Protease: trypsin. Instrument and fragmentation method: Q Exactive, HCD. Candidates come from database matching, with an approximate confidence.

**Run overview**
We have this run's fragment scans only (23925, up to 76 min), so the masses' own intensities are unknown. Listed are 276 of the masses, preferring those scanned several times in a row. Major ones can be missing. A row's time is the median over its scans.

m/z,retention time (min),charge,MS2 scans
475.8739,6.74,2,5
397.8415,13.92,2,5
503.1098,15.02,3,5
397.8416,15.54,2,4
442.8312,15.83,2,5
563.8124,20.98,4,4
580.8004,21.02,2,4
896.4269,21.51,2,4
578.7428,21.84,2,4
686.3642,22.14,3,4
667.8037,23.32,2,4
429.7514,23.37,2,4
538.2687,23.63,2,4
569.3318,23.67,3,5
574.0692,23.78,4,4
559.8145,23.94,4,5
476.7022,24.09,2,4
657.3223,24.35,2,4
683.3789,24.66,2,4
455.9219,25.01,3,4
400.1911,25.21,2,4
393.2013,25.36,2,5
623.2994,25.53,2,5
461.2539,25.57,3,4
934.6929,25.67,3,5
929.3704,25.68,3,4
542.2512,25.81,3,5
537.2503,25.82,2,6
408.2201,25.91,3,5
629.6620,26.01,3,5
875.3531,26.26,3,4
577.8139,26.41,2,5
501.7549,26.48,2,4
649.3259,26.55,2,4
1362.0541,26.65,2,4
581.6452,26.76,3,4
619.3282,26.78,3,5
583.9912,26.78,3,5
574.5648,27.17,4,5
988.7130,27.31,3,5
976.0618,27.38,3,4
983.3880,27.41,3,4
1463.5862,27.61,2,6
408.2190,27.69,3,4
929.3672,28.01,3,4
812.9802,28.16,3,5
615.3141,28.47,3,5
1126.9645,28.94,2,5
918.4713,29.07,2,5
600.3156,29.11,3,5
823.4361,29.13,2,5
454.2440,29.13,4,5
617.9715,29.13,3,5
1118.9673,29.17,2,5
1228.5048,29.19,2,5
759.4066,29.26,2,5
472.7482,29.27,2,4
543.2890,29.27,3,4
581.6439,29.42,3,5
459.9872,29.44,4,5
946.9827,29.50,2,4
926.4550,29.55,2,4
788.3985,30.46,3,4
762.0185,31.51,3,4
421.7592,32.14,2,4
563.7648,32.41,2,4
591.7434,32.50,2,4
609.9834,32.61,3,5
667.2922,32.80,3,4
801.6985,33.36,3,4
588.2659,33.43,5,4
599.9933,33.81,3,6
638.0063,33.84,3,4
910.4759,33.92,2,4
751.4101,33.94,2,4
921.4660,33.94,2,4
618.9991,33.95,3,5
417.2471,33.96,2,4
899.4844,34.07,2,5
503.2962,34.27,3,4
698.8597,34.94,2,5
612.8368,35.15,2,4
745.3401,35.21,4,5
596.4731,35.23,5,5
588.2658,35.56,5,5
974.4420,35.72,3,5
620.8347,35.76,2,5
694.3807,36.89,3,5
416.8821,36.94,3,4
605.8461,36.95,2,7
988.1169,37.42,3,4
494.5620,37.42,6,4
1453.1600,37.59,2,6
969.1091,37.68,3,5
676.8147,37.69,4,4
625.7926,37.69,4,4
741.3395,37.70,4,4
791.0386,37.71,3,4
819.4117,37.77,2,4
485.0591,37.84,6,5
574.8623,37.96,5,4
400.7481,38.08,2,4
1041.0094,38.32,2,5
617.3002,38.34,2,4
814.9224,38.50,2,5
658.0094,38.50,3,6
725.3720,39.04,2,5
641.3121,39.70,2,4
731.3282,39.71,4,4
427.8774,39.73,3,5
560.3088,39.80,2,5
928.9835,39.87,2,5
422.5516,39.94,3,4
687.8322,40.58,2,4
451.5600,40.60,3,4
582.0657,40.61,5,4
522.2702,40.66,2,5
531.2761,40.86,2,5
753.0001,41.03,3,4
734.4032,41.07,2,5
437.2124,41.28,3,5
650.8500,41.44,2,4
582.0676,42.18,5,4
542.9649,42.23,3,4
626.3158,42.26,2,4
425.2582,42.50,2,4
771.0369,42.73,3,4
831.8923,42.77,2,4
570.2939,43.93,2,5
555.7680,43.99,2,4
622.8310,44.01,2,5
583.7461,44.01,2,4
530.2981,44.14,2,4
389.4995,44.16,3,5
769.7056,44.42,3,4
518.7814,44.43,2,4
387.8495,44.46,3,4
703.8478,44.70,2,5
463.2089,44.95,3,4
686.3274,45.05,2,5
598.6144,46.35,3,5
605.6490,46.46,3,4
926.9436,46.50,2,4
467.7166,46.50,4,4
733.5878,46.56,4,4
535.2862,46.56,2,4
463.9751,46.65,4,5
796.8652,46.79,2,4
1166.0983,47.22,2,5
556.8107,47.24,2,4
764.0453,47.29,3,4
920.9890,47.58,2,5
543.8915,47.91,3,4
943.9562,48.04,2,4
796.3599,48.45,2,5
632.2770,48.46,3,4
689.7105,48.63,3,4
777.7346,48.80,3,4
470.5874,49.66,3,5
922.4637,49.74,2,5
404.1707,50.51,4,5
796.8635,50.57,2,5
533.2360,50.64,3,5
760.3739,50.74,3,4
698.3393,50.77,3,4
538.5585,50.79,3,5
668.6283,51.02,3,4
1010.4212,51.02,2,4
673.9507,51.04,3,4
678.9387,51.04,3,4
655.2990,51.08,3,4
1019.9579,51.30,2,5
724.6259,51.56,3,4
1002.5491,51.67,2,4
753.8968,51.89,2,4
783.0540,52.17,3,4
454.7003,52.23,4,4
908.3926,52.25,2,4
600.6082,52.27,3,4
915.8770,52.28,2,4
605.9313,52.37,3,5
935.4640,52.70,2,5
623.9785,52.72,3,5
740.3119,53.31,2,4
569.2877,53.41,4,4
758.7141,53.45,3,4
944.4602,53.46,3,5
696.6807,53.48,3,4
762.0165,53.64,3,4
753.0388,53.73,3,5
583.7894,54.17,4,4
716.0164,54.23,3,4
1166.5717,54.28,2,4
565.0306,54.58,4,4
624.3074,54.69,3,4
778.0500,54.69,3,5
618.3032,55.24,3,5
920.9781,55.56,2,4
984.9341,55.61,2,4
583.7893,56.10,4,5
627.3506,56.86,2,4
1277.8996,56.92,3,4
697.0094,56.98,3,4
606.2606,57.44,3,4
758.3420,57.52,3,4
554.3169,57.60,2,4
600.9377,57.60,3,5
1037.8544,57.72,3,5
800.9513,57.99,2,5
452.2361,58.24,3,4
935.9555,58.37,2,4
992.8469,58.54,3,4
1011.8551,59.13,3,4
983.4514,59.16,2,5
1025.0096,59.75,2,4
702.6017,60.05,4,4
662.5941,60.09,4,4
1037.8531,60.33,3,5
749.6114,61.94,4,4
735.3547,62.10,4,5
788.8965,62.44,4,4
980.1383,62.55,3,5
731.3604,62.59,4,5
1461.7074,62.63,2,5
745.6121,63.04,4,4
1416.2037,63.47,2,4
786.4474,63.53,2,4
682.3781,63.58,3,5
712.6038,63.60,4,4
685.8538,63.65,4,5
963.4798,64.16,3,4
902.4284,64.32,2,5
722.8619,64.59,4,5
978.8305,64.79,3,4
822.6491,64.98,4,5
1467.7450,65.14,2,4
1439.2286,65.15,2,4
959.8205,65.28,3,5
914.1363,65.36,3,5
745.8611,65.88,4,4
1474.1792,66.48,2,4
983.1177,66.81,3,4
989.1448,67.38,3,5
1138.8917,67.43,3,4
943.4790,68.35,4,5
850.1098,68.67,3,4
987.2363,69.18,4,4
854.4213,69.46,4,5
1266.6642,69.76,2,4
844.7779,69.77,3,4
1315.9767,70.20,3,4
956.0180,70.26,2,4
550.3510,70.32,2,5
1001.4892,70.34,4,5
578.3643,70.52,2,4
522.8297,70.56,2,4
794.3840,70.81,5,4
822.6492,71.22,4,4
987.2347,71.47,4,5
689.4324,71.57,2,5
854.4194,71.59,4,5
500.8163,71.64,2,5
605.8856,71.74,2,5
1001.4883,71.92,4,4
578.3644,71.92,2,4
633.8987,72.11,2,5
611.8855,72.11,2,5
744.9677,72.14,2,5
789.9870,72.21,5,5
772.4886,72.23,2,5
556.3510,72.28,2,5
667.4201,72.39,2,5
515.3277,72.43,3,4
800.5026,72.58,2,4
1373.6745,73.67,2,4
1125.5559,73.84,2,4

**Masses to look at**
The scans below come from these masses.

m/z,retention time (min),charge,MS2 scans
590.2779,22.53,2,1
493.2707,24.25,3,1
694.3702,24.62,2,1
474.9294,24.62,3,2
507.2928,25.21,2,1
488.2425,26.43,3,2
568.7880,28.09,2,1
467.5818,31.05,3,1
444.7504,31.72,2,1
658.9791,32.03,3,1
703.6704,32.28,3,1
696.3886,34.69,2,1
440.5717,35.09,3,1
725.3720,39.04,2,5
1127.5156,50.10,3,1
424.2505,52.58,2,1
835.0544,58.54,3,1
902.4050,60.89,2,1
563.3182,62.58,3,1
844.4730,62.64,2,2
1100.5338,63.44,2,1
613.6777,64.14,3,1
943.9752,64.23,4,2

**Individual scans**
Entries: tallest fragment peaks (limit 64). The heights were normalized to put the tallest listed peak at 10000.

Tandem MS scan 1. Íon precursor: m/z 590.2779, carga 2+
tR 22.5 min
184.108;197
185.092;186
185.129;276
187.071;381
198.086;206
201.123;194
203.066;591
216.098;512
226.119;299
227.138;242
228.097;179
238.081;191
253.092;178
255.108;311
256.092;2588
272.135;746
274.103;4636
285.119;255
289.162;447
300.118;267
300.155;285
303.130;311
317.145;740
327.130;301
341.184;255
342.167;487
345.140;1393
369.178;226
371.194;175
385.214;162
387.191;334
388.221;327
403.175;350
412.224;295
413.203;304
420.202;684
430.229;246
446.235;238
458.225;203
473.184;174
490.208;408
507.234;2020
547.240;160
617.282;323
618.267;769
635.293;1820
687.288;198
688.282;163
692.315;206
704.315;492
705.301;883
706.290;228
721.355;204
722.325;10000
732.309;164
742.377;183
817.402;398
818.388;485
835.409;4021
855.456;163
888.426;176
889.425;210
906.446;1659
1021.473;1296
Explained peaks: none
Top candidate: not identified

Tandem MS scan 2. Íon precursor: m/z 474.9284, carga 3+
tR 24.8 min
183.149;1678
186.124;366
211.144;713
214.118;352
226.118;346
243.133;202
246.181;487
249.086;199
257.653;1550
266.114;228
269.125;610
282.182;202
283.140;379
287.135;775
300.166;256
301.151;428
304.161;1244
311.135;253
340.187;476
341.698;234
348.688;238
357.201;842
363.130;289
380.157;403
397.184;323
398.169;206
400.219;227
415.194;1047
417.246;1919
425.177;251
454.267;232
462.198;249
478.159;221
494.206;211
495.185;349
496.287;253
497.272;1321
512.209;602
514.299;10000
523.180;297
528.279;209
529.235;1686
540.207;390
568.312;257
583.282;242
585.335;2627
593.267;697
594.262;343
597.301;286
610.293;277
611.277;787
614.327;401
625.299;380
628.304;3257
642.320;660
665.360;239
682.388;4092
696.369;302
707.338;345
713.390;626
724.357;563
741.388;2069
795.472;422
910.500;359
Explained peaks: {"304.161": "y2", "417.246": "y3", "514.299": "y4", "257.653": "y4 2+", "585.335": "y5", "682.388": "y6", "341.698": "y6 2+", "795.472": "y7", "910.500": "y8", "214.118": "b2", "628.304": "b5", "741.388": "b6", "287.135": "y2-NH3", "400.219": "y3-NH3", "496.287": "y4-H2O", "497.272": "y4-NH3", "568.312": "y5-NH3", "665.360": "y6-NH3", "311.135": "b3-NH3", "610.293": "b5-H2O", "611.277": "b5-NH3", "724.357": "b6-NH3", "186.124": "a2", "300.166": "a3", "713.390": "a6", "183.149": "int(LP-CO)", "211.144": "int(LP)", "243.133": "int(IE)", "282.182": "int(LPA)", "301.151": "int(K(+57.02)D)", "340.187": "int(PIE)", "415.194": "int(NK(+57.02)D)", "528.279": "int(NK(+57.02)DL)", "529.235": "int(NNK(+57.02)D)"}
Top candidate: VNNK(+57.02)DLPAPIER
Match probability: 55%
Close rivals: (+57.02)-VNNKDLPAPIER [15%]

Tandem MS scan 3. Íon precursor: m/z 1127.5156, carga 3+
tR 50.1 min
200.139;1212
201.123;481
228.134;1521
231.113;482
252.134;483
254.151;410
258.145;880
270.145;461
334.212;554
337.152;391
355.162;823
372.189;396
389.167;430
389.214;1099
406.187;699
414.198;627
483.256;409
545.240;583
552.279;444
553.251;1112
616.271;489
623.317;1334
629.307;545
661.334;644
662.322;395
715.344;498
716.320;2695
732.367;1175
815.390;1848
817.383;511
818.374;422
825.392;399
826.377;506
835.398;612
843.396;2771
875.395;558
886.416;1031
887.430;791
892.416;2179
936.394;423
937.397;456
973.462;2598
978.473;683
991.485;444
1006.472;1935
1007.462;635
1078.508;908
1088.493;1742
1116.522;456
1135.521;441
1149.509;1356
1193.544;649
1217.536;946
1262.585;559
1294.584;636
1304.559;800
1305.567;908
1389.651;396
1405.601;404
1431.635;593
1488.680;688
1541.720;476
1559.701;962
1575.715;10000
Explained peaks: {"406.187": "y3", "553.251": "y4", "716.320": "y5", "815.390": "y6", "886.416": "y7", "973.462": "y8", "1088.493": "y9", "1217.536": "y10", "1304.559": "y11", "1405.601": "y12", "843.396": "b16 2+", "389.167": "y3-NH3", "1149.509": "y20-NH3 2+", "978.473": "b19-NH3 2+", "258.145": "int(SAV)", "1305.567": "y11 isotope"}
Top candidate: ATLTADKSSSTAYM(+15.99)QLSSLTSEDSAVYFC(+57.02)AR as its M+3 isotope
Match probability: 55%
Close rivals: ATLTADKSSSTAYM(+15.99)Q(+0.98)LSSLTSEDSAVYFC(+57.02)AR as its M+2 isotope [30%]

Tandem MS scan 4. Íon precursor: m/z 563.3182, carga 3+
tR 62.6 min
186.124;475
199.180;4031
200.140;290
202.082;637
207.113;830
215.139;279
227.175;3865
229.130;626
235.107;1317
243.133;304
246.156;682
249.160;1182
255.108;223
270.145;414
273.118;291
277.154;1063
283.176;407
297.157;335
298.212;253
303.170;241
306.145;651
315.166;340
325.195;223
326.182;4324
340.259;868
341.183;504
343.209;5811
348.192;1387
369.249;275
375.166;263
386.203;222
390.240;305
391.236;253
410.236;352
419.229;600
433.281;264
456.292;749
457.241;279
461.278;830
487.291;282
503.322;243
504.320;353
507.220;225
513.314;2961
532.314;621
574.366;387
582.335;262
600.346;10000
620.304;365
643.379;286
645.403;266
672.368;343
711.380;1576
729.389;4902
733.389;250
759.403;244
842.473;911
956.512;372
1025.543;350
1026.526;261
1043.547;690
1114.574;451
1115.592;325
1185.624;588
Explained peaks: {"246.156": "y2", "343.209": "y3", "456.292": "y4", "513.314": "y5", "600.346": "y6", "729.389": "y7", "842.473": "y8", "956.512": "y9", "1043.547": "y10", "1114.574": "y11", "1185.624": "y12", "227.175": "b2", "340.259": "b3", "503.322": "b4", "645.403": "b6", "229.130": "y2-NH3", "325.195": "y3-H2O", "326.182": "y3-NH3", "582.335": "y6-H2O", "711.380": "y7-H2O", "1025.543": "y10-H2O", "1026.526": "y10-NH3", "199.180": "a2", "202.082": "int(SN)", "207.113": "int(YA-CO)", "215.139": "int(LE-CO)", "235.107": "int(YA)", "243.133": "int(LE)", "249.160": "int(IY-CO)", "255.108": "int(ASN-H2O)", "273.118": "int(ASN)", "277.154": "int(IY)", "297.157": "int(SNL-H2O)", "306.145": "int(YAA)", "315.166": "int(SNL)", "348.192": "int(IYA)", "386.203": "int(ASNL)", "390.240": "int(LIY)", "419.229": "int(IYAA)", "461.278": "int(LIYA)"}
Top candidate: LLIYAASNLESGIPAR
Match probability: 99%
Close rivals: none

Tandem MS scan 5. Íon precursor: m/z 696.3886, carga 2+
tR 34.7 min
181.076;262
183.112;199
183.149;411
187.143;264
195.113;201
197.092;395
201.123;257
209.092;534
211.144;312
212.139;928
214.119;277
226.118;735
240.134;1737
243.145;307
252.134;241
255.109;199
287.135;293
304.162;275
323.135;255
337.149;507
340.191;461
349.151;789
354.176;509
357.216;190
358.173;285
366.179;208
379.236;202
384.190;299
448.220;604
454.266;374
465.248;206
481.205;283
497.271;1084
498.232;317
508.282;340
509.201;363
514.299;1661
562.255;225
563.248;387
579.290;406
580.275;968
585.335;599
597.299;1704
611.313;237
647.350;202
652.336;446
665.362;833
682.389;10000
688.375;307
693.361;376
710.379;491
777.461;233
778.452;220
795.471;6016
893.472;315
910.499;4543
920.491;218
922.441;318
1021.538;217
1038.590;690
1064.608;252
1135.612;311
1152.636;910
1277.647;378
Explained peaks: {"304.162": "y2", "514.299": "y4", "585.335": "y5", "682.389": "y6", "795.471": "y7", "910.499": "y8", "1038.590": "y9", "1152.636": "y10", "240.134": "b2", "354.176": "b3", "597.299": "b5", "710.379": "b6", "287.135": "y2-NH3", "497.271": "y4-NH3", "665.362": "y6-NH3", "777.461": "y7-H2O", "778.452": "y7-NH3", "893.472": "y8-NH3", "1135.612": "y10-NH3", "337.149": "b3-NH3", "465.248": "b4-NH3", "579.290": "b5-H2O", "580.275": "b5-NH3", "693.361": "b6-NH3", "212.139": "a2", "183.149": "int(LP-CO)", "211.144": "int(LP)", "243.145": "int(NK)", "357.216": "int(KDL)", "358.173": "int(NKD)", "379.236": "int(LPAP)", "454.266": "int(KDLP)"}
Top candidate: (+26.02)-VNNKDLPAPIER
Match probability: 90%
Close rivals: none

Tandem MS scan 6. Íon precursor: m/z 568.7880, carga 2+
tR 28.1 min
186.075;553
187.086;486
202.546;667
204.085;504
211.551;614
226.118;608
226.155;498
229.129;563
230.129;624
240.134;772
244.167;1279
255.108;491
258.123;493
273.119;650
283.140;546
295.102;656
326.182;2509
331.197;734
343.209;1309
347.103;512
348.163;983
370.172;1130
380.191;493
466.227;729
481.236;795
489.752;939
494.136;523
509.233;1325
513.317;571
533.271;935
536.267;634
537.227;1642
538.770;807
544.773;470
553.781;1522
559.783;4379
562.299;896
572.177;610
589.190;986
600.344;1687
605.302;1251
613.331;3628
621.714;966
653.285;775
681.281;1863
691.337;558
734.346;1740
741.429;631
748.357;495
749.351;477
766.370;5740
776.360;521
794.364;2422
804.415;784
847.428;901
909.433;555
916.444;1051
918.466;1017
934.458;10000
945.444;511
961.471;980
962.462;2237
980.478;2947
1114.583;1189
Compared with scan 4, this peptide measures about 551.37 Da lighter. The peaks in common include scan 4's y3, y5 and y6.
Explained peaks: {"343.209": "y3", "513.317": "y5", "600.344": "y6", "489.752": "y9 2+", "533.271": "y10 2+", "273.119": "b3", "537.227": "b5", "681.281": "b7", "794.364": "b8", "962.462": "b10", "229.129": "y2-NH3", "326.182": "y3-NH3", "734.346": "y7-NH3", "847.428": "y8-NH3", "961.471": "y9-NH3", "481.236": "y9-NH3 2+", "255.108": "b3-H2O", "776.360": "b8-H2O", "509.233": "a5", "653.285": "a7", "766.370": "a8", "934.458": "a10", "559.783": "parent-H2O 2+"}
Top candidate: ASNLESGIPAR with a sodium ion in place of a proton (+21.982 Da) (unlocalised)
Match probability: 90%
Close rivals: none

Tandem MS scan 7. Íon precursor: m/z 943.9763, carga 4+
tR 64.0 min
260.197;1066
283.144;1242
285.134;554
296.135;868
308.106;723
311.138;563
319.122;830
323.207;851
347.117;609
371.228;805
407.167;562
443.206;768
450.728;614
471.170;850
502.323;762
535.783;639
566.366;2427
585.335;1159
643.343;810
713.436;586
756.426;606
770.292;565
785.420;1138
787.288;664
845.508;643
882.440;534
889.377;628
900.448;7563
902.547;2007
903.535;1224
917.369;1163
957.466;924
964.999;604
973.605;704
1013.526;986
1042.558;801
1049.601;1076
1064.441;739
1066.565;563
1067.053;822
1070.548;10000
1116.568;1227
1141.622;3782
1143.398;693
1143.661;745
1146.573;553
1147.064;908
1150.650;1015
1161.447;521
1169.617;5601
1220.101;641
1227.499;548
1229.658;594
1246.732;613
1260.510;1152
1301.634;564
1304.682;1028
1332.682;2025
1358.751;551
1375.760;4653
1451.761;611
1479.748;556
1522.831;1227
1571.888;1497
Explained peaks: {"260.197": "y2", "502.323": "y4", "845.508": "y8", "902.547": "y9", "1049.601": "y10", "1150.650": "y11", "957.466": "b24 3+", "371.228": "y3-H2O"}
Top candidate: ISRMEAEDLGIYFC(+57.02)SQTTHVPWTFGGGTKLEIK as its M+1 isotope
Match probability: 60%
Close rivals: none

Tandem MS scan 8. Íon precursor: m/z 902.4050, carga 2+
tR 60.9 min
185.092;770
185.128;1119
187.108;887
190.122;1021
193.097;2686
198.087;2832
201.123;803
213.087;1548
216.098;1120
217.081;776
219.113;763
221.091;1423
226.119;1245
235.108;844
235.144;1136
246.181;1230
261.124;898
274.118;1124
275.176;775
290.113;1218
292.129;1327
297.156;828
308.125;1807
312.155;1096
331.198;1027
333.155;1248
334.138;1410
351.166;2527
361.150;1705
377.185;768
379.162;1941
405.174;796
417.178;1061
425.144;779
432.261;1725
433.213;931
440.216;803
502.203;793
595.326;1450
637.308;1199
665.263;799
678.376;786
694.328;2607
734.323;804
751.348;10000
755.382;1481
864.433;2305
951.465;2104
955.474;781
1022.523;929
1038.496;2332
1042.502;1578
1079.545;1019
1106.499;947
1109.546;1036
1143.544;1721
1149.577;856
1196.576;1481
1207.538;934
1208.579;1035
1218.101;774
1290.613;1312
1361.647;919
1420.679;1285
Explained peaks: {"246.181": "y2", "432.261": "y3", "595.326": "y4", "1106.499": "y8", "1207.538": "y9", "216.098": "b3", "379.162": "b4", "955.474": "y7-CH4SO", "1042.502": "y8-CH4SO", "1143.544": "y9-CH4SO", "1290.613": "y10-CH4SO", "1361.647": "y11-CH4SO", "198.087": "b3-H2O", "361.150": "b4-H2O", "351.166": "a4"}
Top candidate: ASGYAFTSYNM(+15.99)YWVK
Match probability: 99%
Close rivals: none
Likely also present: GGGGSFGYSYGGGSGGGFSASSLGGGFGGGSR, charge 3, m/z 902.40; its peaks: y5 433.213, y7 637.308, y8 694.328, y9 751.348, y10 864.433, y11 951.465, y12 1038.496

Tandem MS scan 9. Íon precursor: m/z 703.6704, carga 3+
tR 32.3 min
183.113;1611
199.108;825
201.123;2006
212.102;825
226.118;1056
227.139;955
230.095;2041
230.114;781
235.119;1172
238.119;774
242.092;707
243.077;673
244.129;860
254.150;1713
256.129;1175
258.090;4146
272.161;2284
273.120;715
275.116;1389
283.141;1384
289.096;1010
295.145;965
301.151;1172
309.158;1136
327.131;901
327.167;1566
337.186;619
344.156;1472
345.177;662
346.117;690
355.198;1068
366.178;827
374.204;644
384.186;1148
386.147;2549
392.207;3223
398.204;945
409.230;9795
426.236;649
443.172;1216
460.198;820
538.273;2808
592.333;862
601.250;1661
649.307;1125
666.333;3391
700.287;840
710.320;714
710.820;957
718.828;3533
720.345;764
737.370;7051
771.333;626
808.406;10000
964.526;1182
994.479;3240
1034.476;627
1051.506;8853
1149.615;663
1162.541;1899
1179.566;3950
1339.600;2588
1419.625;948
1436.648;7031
Explained peaks: {"409.230": "y3", "538.273": "y4", "666.333": "y5", "737.370": "y6", "808.406": "y7", "994.479": "y8", "1051.506": "y9", "1179.566": "y10", "1339.600": "y11", "1436.648": "y12", "718.828": "y12 2+", "272.161": "b3", "392.207": "y3-NH3", "649.307": "y5-NH3", "720.345": "y6-NH3", "1034.476": "y9-NH3", "1162.541": "y10-NH3", "1419.625": "y12-NH3", "710.320": "y12-NH3 2+", "254.150": "b3-H2O", "355.198": "b4-H2O", "426.236": "b5-H2O", "183.113": "int(VT-H2O)", "199.108": "int(TP)", "201.123": "int(VT)", "212.102": "int(AGT-H2O)", "226.118": "int(TAA-H2O)", "230.095": "int(PC(+57.02)-CO)", "230.114": "int(AGT)", "235.119": "int(PH)", "238.119": "int(GTP-H2O)", "244.129": "int(TAA)", "256.129": "int(GTP)", "258.090": "int(PC(+57.02))", "289.096": "int(C(+57.02)Q)", "301.151": "int(TAAG)", "327.167": "int(AGTP)", "346.117": "int(C(+57.02)QG)", "386.147": "int(PC(+57.02)Q)", "443.172": "int(PC(+57.02)QG)", "700.287": "int(PC(+57.02)QGWA)", "710.820": "y12-NH3 2+ isotope"}
Top candidate: TAVTAAGTPC(+57.02)QGWAAQEPHR
Match probability: 90%
Close rivals: TVATAAGTPC(+57.02)QGWAAQEPHR [5%]

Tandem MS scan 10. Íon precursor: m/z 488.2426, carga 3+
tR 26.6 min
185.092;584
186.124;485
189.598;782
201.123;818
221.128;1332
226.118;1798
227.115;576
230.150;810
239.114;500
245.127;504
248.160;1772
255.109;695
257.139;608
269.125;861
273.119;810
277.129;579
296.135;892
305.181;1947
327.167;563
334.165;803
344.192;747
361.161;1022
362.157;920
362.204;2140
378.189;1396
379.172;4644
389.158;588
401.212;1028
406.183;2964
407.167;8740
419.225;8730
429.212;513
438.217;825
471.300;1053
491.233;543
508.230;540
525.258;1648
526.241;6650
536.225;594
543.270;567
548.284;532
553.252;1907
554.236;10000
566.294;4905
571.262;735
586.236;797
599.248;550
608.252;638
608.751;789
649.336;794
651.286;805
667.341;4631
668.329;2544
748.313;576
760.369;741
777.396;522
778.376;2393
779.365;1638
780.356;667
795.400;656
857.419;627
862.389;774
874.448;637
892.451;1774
Explained peaks: {"248.160": "y2", "305.181": "y3", "362.204": "y4", "419.225": "y5", "566.294": "y6", "667.341": "y7", "795.400": "y8", "892.451": "y9", "571.262": "b5", "230.150": "y2-H2O", "344.192": "y4-H2O", "401.212": "y5-H2O", "548.284": "y6-H2O", "649.336": "y7-H2O", "777.396": "y8-H2O", "874.448": "y9-H2O", "438.217": "y9-NH3 2+", "269.125": "b3-H2O", "406.183": "b4-H2O", "407.167": "b4-NH3", "553.252": "b5-H2O", "554.236": "b5-NH3", "277.129": "b5-H2O 2+", "651.286": "b6-NH3", "543.270": "a5", "226.118": "int(PQ)", "239.114": "int(TH)", "245.127": "int(FP)", "273.119": "int(GGGT)", "296.135": "int(GTH)", "327.167": "int(PQT)"}
Top candidate: QGTHFPQTFGGGTK
Match probability: 99%
Close rivals: none

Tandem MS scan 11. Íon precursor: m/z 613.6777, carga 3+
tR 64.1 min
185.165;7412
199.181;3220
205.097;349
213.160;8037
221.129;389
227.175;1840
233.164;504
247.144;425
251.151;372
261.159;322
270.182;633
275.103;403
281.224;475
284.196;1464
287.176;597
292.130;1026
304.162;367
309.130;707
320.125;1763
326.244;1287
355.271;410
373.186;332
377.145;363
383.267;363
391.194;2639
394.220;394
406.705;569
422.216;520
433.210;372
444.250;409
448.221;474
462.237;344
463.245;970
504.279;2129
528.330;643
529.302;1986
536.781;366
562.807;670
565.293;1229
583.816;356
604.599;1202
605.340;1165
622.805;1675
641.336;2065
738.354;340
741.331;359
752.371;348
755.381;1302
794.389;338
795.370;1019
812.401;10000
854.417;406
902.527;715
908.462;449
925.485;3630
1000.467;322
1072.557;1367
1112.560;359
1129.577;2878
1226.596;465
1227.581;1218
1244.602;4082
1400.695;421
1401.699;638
Explained peaks: {"304.162": "y2", "391.194": "y3", "504.279": "y4", "641.336": "y5", "755.381": "y6", "812.401": "y7", "406.705": "y7 2+", "925.485": "y8", "463.245": "y8 2+", "1072.557": "y9", "536.781": "y9 2+", "1129.577": "y10", "565.293": "y10 2+", "1244.602": "y11", "622.805": "y11 2+", "1400.695": "y13", "213.160": "b2", "326.244": "b3", "373.186": "y3-H2O", "738.354": "y6-NH3", "794.389": "y7-H2O", "795.370": "y7-NH3", "908.462": "y8-NH3", "1226.596": "y11-H2O", "1227.581": "y11-NH3", "185.165": "a2", "199.181": "int(LI-CO)", "205.097": "int(GF)", "227.175": "int(LI)", "233.164": "int(FI-CO)", "251.151": "int(HL)", "261.159": "int(FI)", "270.182": "int(LGV)", "284.196": "int(ILG)", "309.130": "int(GNH)", "320.125": "int(N(+0.98)GF)", "383.267": "int(ILGV)", "422.216": "int(IGNH)", "433.210": "int(N(+0.98)GFI)", "1401.699": "y13 isotope"}
Top candidate: VLILGVN(+0.98)GFIGNHLSER
Match probability: 99%
Close rivals: none

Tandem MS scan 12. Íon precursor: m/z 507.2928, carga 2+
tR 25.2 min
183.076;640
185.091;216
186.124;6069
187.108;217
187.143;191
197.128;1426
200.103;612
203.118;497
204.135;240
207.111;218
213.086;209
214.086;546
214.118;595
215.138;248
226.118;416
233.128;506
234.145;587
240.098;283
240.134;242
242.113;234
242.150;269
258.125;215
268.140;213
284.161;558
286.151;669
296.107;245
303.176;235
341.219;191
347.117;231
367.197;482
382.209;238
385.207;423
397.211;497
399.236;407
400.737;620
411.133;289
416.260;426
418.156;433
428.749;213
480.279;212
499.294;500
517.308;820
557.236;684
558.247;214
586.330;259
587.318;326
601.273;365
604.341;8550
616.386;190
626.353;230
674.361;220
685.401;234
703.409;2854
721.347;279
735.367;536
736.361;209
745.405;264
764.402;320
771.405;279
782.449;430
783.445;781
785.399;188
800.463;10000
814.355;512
Explained peaks: {"303.176": "y2", "416.260": "y3", "517.308": "y4", "604.341": "y5", "703.409": "y6", "800.463": "y7", "400.737": "y7 2+", "214.118": "b2", "286.151": "y2-NH3", "399.236": "y3-NH3", "499.294": "y4-H2O", "586.330": "y5-H2O", "587.318": "y5-NH3", "685.401": "y6-H2O", "782.449": "y7-H2O", "186.124": "a2", "187.108": "int(VS)", "187.143": "int(TL-CO)", "197.128": "int(VP)", "215.138": "int(TL)", "242.150": "int(LQ)", "284.161": "int(PVS)", "385.207": "int(PVST)", "626.353": "int(PVSTLQ)"}
Top candidate: NVPVSTLQR
Match probability: 99%
Close rivals: none

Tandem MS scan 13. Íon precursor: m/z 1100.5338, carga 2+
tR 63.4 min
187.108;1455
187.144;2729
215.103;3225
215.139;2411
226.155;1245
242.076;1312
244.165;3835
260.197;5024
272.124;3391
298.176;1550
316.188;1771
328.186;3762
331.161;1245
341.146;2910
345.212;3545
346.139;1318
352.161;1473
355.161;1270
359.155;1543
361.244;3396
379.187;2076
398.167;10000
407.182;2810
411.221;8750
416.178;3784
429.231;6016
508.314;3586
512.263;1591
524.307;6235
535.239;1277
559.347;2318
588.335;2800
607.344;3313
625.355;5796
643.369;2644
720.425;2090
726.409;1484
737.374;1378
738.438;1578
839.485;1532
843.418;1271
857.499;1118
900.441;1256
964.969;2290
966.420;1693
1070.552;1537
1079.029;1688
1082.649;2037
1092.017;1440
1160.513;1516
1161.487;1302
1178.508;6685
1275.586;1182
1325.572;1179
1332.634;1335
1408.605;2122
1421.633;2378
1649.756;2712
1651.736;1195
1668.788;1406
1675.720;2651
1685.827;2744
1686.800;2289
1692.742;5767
Explained peaks: none
Top candidate: unknown

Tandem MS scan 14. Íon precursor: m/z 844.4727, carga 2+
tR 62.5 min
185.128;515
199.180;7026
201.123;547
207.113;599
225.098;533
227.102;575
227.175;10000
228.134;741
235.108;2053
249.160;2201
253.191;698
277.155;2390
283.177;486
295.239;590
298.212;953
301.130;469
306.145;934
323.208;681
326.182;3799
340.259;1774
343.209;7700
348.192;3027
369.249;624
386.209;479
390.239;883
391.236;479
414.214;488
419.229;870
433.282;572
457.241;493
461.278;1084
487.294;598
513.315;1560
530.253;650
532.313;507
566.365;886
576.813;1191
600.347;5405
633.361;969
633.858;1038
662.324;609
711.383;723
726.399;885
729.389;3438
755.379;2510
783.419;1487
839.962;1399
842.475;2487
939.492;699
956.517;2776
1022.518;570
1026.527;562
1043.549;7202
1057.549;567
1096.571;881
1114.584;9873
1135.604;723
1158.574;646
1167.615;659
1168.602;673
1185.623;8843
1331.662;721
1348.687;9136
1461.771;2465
The same neutral mass as scan 4, in a different charge state and at about the same time. Recurring here: scan 4's y5, y6, y7, y8, y9, y10, y11 and y12.
Explained peaks: {"343.209": "y3", "513.315": "y5", "600.347": "y6", "729.389": "y7", "842.475": "y8", "956.517": "y9", "1043.549": "y10", "1114.584": "y11", "1185.623": "y12", "1348.687": "y13", "1461.771": "y14", "227.175": "b2", "340.259": "b3", "326.182": "y3-NH3", "711.383": "y7-H2O", "939.492": "y9-NH3", "1026.527": "y10-NH3", "1096.571": "y11-H2O", "1167.615": "y12-H2O", "1168.602": "y12-NH3", "1331.662": "y13-NH3", "199.180": "a2", "207.113": "int(YA-CO)", "228.134": "int(NL)", "235.108": "int(YA)", "249.160": "int(IY-CO)", "277.155": "int(IY)", "306.145": "int(YAA)", "348.192": "int(IYA)", "390.239": "int(LIY)", "419.229": "int(IYAA)", "461.278": "int(LIYA)"}
Top candidate: LLIYAASNLESGIPAR
Match probability: 99%
Close rivals: none

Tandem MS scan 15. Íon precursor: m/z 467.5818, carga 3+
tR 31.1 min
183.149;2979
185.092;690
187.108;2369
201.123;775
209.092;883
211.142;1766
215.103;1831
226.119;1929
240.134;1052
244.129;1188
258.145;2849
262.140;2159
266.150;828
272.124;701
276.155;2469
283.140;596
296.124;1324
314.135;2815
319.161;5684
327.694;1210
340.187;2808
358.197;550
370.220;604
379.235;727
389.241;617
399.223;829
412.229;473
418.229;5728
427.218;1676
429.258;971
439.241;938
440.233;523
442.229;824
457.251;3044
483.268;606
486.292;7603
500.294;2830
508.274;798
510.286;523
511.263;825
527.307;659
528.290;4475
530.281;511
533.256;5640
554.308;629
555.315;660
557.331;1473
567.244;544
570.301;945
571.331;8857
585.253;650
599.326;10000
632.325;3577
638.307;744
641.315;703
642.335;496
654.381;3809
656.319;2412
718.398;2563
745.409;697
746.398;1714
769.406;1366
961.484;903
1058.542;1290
Explained peaks: {"262.140": "y2", "319.161": "y3", "418.229": "y4", "533.256": "y5", "632.325": "y6", "745.409": "y7", "961.484": "y9", "1058.542": "y10", "215.103": "b2", "656.319": "b6", "769.406": "b7", "570.301": "b11 2+", "244.129": "y2-H2O", "187.108": "a2", "272.124": "int(DVG)", "296.124": "int(PSE-H2O)", "314.135": "int(PSE)", "427.218": "int(PSEI)", "442.229": "int(KPSE)", "641.315": "int(PSEIVD)"}
Top candidate: VDKPSEIVDVGDK
Match probability: 99%
Close rivals: none

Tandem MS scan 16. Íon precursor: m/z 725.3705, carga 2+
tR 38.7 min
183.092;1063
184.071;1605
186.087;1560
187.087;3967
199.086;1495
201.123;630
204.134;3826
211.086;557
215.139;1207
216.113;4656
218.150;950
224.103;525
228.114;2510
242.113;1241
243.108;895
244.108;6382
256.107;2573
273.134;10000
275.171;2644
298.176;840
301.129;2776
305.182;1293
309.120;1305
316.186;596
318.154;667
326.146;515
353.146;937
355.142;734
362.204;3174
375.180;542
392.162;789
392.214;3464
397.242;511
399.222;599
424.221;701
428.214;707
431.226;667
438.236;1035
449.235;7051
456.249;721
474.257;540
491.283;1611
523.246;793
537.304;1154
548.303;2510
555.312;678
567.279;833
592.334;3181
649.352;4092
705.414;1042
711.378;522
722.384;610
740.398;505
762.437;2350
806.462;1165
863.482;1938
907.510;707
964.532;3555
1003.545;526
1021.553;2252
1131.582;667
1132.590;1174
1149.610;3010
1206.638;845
Explained peaks: {"218.150": "y2", "305.182": "y3", "392.214": "y4", "491.283": "y5", "592.334": "y6", "705.414": "y7", "806.462": "y8", "907.510": "y9", "964.532": "y10", "1149.610": "y12", "301.129": "b2", "201.123": "y2-NH3", "474.257": "y5-NH3", "1132.590": "y12-NH3", "273.134": "a2", "243.108": "int(GQG)", "298.176": "int(TTI-H2O)", "316.186": "int(TTI)"}
Top candidate: NWGQGTTITVSSAK
Match probability: 95%
Close rivals: none

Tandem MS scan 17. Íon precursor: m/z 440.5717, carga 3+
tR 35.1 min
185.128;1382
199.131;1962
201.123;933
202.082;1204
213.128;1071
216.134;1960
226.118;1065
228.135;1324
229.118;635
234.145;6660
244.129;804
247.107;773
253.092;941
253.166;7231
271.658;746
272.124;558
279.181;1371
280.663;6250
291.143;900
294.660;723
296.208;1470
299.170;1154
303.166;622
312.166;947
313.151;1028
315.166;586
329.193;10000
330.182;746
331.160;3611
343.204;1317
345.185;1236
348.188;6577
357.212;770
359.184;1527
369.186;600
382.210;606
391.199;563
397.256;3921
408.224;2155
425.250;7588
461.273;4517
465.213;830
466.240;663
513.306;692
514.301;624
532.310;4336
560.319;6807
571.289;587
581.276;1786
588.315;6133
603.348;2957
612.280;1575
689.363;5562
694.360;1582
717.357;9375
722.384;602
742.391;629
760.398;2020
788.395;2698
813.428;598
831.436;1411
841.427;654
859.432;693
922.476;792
Explained peaks: {"234.145": "y2", "348.188": "y3", "461.273": "y4", "532.310": "y5", "603.348": "y6", "296.208": "b2", "425.250": "b3", "213.128": "b3 2+", "588.315": "b4", "294.660": "b4 2+", "717.357": "b5", "359.184": "b5 2+", "788.395": "b6", "859.432": "b7", "216.134": "y2-H2O", "330.182": "y3-H2O", "331.160": "y3-NH3", "514.301": "y5-H2O", "279.181": "b2-NH3", "408.224": "b3-NH3", "571.289": "b4-NH3", "841.427": "b7-H2O", "397.256": "a3", "560.319": "a4", "689.363": "a5", "760.398": "a6", "831.436": "a7", "185.128": "int(AL)", "202.082": "int(NS)", "228.135": "int(LN)", "272.124": "int(EAA)", "299.170": "int(ALN)", "315.166": "int(LNS)"}
Top candidate: (+26.02)-LREYEAALNSK
Match probability: 90%
Close rivals: none

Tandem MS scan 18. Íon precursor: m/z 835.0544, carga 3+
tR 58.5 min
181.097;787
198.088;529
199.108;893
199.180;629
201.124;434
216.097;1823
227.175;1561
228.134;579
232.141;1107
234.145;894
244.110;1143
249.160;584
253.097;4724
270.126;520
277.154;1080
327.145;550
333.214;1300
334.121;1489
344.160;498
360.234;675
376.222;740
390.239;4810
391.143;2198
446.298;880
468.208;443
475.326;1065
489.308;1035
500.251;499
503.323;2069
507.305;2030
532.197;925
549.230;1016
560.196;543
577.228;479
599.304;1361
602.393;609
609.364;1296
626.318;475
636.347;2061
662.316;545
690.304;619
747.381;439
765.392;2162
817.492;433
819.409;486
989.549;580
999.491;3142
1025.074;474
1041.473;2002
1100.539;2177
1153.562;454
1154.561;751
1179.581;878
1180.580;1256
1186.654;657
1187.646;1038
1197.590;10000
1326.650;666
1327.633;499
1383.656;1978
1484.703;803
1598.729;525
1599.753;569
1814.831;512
Explained peaks: none
Top candidate: not identified

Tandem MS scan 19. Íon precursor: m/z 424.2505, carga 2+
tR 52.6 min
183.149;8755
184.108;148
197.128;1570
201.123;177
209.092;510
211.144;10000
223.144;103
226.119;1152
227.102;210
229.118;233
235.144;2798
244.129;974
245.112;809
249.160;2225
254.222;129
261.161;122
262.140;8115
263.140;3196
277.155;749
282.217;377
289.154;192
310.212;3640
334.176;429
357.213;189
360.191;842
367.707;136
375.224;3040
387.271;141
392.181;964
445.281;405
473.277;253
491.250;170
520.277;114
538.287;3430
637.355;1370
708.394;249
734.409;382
Explained peaks: {"262.140": "y2", "375.224": "y3", "538.287": "y4", "637.355": "y5", "708.394": "y6", "211.144": "b2", "310.212": "b3", "473.277": "b4", "244.129": "y2-H2O", "245.112": "y2-NH3", "357.213": "y3-H2O", "520.277": "y4-H2O", "183.149": "a2", "282.217": "a3", "445.281": "a4", "201.123": "int(ID-CO)", "229.118": "int(ID)", "235.144": "int(VY-CO)", "249.160": "int(YI-CO)", "263.140": "int(VY)", "277.155": "int(YI)", "334.176": "int(AVY)", "392.181": "int(YID)", "491.250": "int(VYID)"}
Top candidate: (+26.02)-LAVYIDK
Match probability: 90%
Close rivals: none

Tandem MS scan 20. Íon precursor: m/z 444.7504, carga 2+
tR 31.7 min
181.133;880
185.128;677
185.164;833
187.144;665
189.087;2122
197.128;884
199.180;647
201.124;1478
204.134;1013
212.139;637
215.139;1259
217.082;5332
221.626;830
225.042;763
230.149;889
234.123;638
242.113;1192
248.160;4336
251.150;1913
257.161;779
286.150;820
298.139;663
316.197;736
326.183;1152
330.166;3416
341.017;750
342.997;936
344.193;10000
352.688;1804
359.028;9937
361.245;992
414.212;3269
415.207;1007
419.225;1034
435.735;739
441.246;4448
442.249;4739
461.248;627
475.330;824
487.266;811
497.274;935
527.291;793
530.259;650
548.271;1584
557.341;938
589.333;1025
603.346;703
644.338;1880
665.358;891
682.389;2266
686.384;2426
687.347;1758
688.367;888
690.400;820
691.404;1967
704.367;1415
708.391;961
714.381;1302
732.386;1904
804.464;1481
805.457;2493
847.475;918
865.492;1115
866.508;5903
Explained peaks: {"248.160": "y2", "361.245": "y3", "603.346": "y6", "732.386": "y7", "286.150": "b2", "414.212": "b4", "230.149": "y2-H2O", "714.381": "y7-H2O", "435.735": "parent-H2O 2+"}
Top candidate: REAGNLTK
Match probability: 90%
Close rivals: none

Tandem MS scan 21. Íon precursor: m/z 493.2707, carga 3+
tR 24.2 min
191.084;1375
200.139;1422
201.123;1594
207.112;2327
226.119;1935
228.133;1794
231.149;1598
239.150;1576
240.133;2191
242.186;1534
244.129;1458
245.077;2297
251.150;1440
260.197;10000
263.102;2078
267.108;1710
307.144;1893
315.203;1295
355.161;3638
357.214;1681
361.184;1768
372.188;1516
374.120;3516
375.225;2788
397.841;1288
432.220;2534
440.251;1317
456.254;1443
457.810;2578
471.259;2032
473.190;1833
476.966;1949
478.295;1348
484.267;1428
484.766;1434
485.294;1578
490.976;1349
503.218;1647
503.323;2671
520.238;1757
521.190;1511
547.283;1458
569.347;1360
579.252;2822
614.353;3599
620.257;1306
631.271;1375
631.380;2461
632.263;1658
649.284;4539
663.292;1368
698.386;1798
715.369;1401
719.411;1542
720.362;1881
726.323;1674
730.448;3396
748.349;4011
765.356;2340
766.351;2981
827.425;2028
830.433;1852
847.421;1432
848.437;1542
Explained peaks: {"260.197": "y2", "375.225": "y3", "503.323": "y4", "631.380": "y5", "730.448": "y6", "520.238": "b4", "649.284": "b5", "748.349": "b6", "847.421": "b7", "242.186": "y2-H2O", "357.214": "y3-H2O", "614.353": "y5-NH3", "503.218": "b4-NH3", "631.271": "b5-H2O", "632.263": "b5-NH3", "720.362": "a6", "372.188": "int(QKD)", "374.120": "int(DEE)", "471.259": "int(VQKD)", "473.190": "int(DEEV)", "521.190": "int(FDEE)"}
Top candidate: KFDEEVVQKDIK
Match probability: 99%
Close rivals: none

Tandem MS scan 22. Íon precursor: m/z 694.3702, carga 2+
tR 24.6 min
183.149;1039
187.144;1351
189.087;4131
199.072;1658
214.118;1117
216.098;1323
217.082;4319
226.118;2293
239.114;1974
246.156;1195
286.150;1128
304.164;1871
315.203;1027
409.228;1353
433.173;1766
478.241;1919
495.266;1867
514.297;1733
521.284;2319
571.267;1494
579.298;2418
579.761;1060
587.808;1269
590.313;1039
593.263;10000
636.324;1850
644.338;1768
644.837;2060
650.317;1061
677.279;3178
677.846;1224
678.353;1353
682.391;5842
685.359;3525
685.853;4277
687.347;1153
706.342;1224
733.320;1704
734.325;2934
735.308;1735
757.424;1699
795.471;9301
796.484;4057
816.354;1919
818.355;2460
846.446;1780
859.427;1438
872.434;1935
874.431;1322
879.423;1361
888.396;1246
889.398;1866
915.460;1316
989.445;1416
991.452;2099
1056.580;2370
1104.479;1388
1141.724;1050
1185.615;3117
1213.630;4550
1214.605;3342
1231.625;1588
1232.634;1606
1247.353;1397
Against scan 5, this peptide measures about 4.04 Da lighter. Recurring here: that scan's y2, y4, y6 and y7. Shifted by that mass: that scan's b5 to 593.263, b6 to 706.342.
Explained peaks: {"304.164": "y2", "514.297": "y4", "682.391": "y6", "795.471": "y7", "587.808": "y10 2+", "644.837": "y11 2+", "214.118": "b2", "593.263": "b5", "706.342": "b6", "874.431": "b8", "1213.630": "b11", "286.150": "y2-H2O", "915.460": "y8-NH3", "579.298": "y10-NH3 2+", "636.324": "y11-NH3 2+", "678.353": "a6", "846.446": "a8", "1185.615": "a11", "685.359": "parent-H2O 2+", "685.853": "parent-NH3 2+"}
Top candidate: VNNKDLPAPIER plus a sodium ion in place of a proton (+21.982 Da), site not determined
Match probability: 90%
Close rivals: none

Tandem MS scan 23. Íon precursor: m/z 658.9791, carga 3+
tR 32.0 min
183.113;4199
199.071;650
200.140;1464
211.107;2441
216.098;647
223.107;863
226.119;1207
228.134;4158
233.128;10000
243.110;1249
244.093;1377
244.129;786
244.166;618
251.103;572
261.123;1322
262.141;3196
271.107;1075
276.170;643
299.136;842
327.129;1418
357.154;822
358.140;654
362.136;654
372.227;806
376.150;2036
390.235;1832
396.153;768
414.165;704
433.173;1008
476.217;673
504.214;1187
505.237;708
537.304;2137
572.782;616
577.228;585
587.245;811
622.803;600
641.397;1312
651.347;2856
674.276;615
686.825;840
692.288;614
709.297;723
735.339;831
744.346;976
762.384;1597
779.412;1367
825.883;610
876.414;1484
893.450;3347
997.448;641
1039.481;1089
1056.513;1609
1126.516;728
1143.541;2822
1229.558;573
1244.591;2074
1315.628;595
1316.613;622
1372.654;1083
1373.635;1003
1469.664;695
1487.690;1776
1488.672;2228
Explained peaks: {"262.141": "y2", "390.235": "y3", "537.304": "y4", "651.347": "y5", "779.412": "y6", "893.450": "y7", "1056.513": "y8", "1143.541": "y9", "1244.591": "y10", "622.803": "y10 2+", "1315.628": "y11", "1372.654": "y12", "686.825": "y12 2+", "1487.690": "y13", "744.346": "y13 2+", "825.883": "y14 2+", "228.134": "b2", "244.129": "y2-H2O", "372.227": "y3-H2O", "762.384": "y6-NH3", "876.414": "y7-NH3", "1039.481": "y8-NH3", "1126.516": "y9-NH3", "1469.664": "y13-H2O", "735.339": "y13-H2O 2+", "211.107": "b2-NH3", "200.140": "a2", "223.107": "int(SY-CO)", "233.128": "int(PY-CO)", "243.110": "int(NQ)", "244.093": "int(N(+0.98)GA)", "251.103": "int(SY)", "261.123": "int(PY)", "276.170": "int(FK)", "357.154": "int(NQN)", "376.150": "int(PYN(+0.98))", "433.173": "int(PYN(+0.98)G)"}
Top candidate: INPYN(+0.98)GATSYNQNFKDK
Match probability: 98%
Close rivals: none

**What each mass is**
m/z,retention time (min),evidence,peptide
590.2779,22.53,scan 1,unknown
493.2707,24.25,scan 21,KFDEEVVQKDIK
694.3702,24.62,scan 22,"VNNKDLPAPIER and a sodium ion in place of a proton (+21.982 Da), position not fixed by the fragments"
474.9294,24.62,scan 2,VNNK(+57.02)DLPAPIER (uncertain)
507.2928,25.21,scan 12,NVPVSTLQR
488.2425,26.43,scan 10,QGTHFPQTFGGGTK
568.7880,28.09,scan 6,ASNLESGIPAR with a sodium ion in place of a proton (+21.982 Da) (unlocalised)
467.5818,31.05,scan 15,VDKPSEIVDVGDK
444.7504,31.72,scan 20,REAGNLTK
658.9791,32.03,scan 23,INPYN(+0.98)GATSYNQNFKDK
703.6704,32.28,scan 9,TAVTAAGTPC(+57.02)QGWAAQEPHR
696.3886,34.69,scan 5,(+26.02)-VNNKDLPAPIER
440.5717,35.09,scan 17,(+26.02)-LREYEAALNSK
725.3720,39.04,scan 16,NWGQGTTITVSSAK
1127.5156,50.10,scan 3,ATLTADKSSSTAYM(+15.99)QLSSLTSEDSAVYFC(+57.02)AR as its M+3 isotope (uncertain)
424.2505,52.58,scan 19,(+26.02)-LAVYIDK
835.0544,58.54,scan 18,unknown
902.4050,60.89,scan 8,ASGYAFTSYNM(+15.99)YWVK
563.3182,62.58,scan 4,LLIYAASNLESGIPAR
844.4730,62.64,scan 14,LLIYAASNLESGIPAR
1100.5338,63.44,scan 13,unknown
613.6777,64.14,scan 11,VLILGVN(+0.98)GFIGNHLSER
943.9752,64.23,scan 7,ISRMEAEDLGIYFC(+57.02)SQTTHVPWTFGGGTKLEIK as its M+1 isotope (uncertain)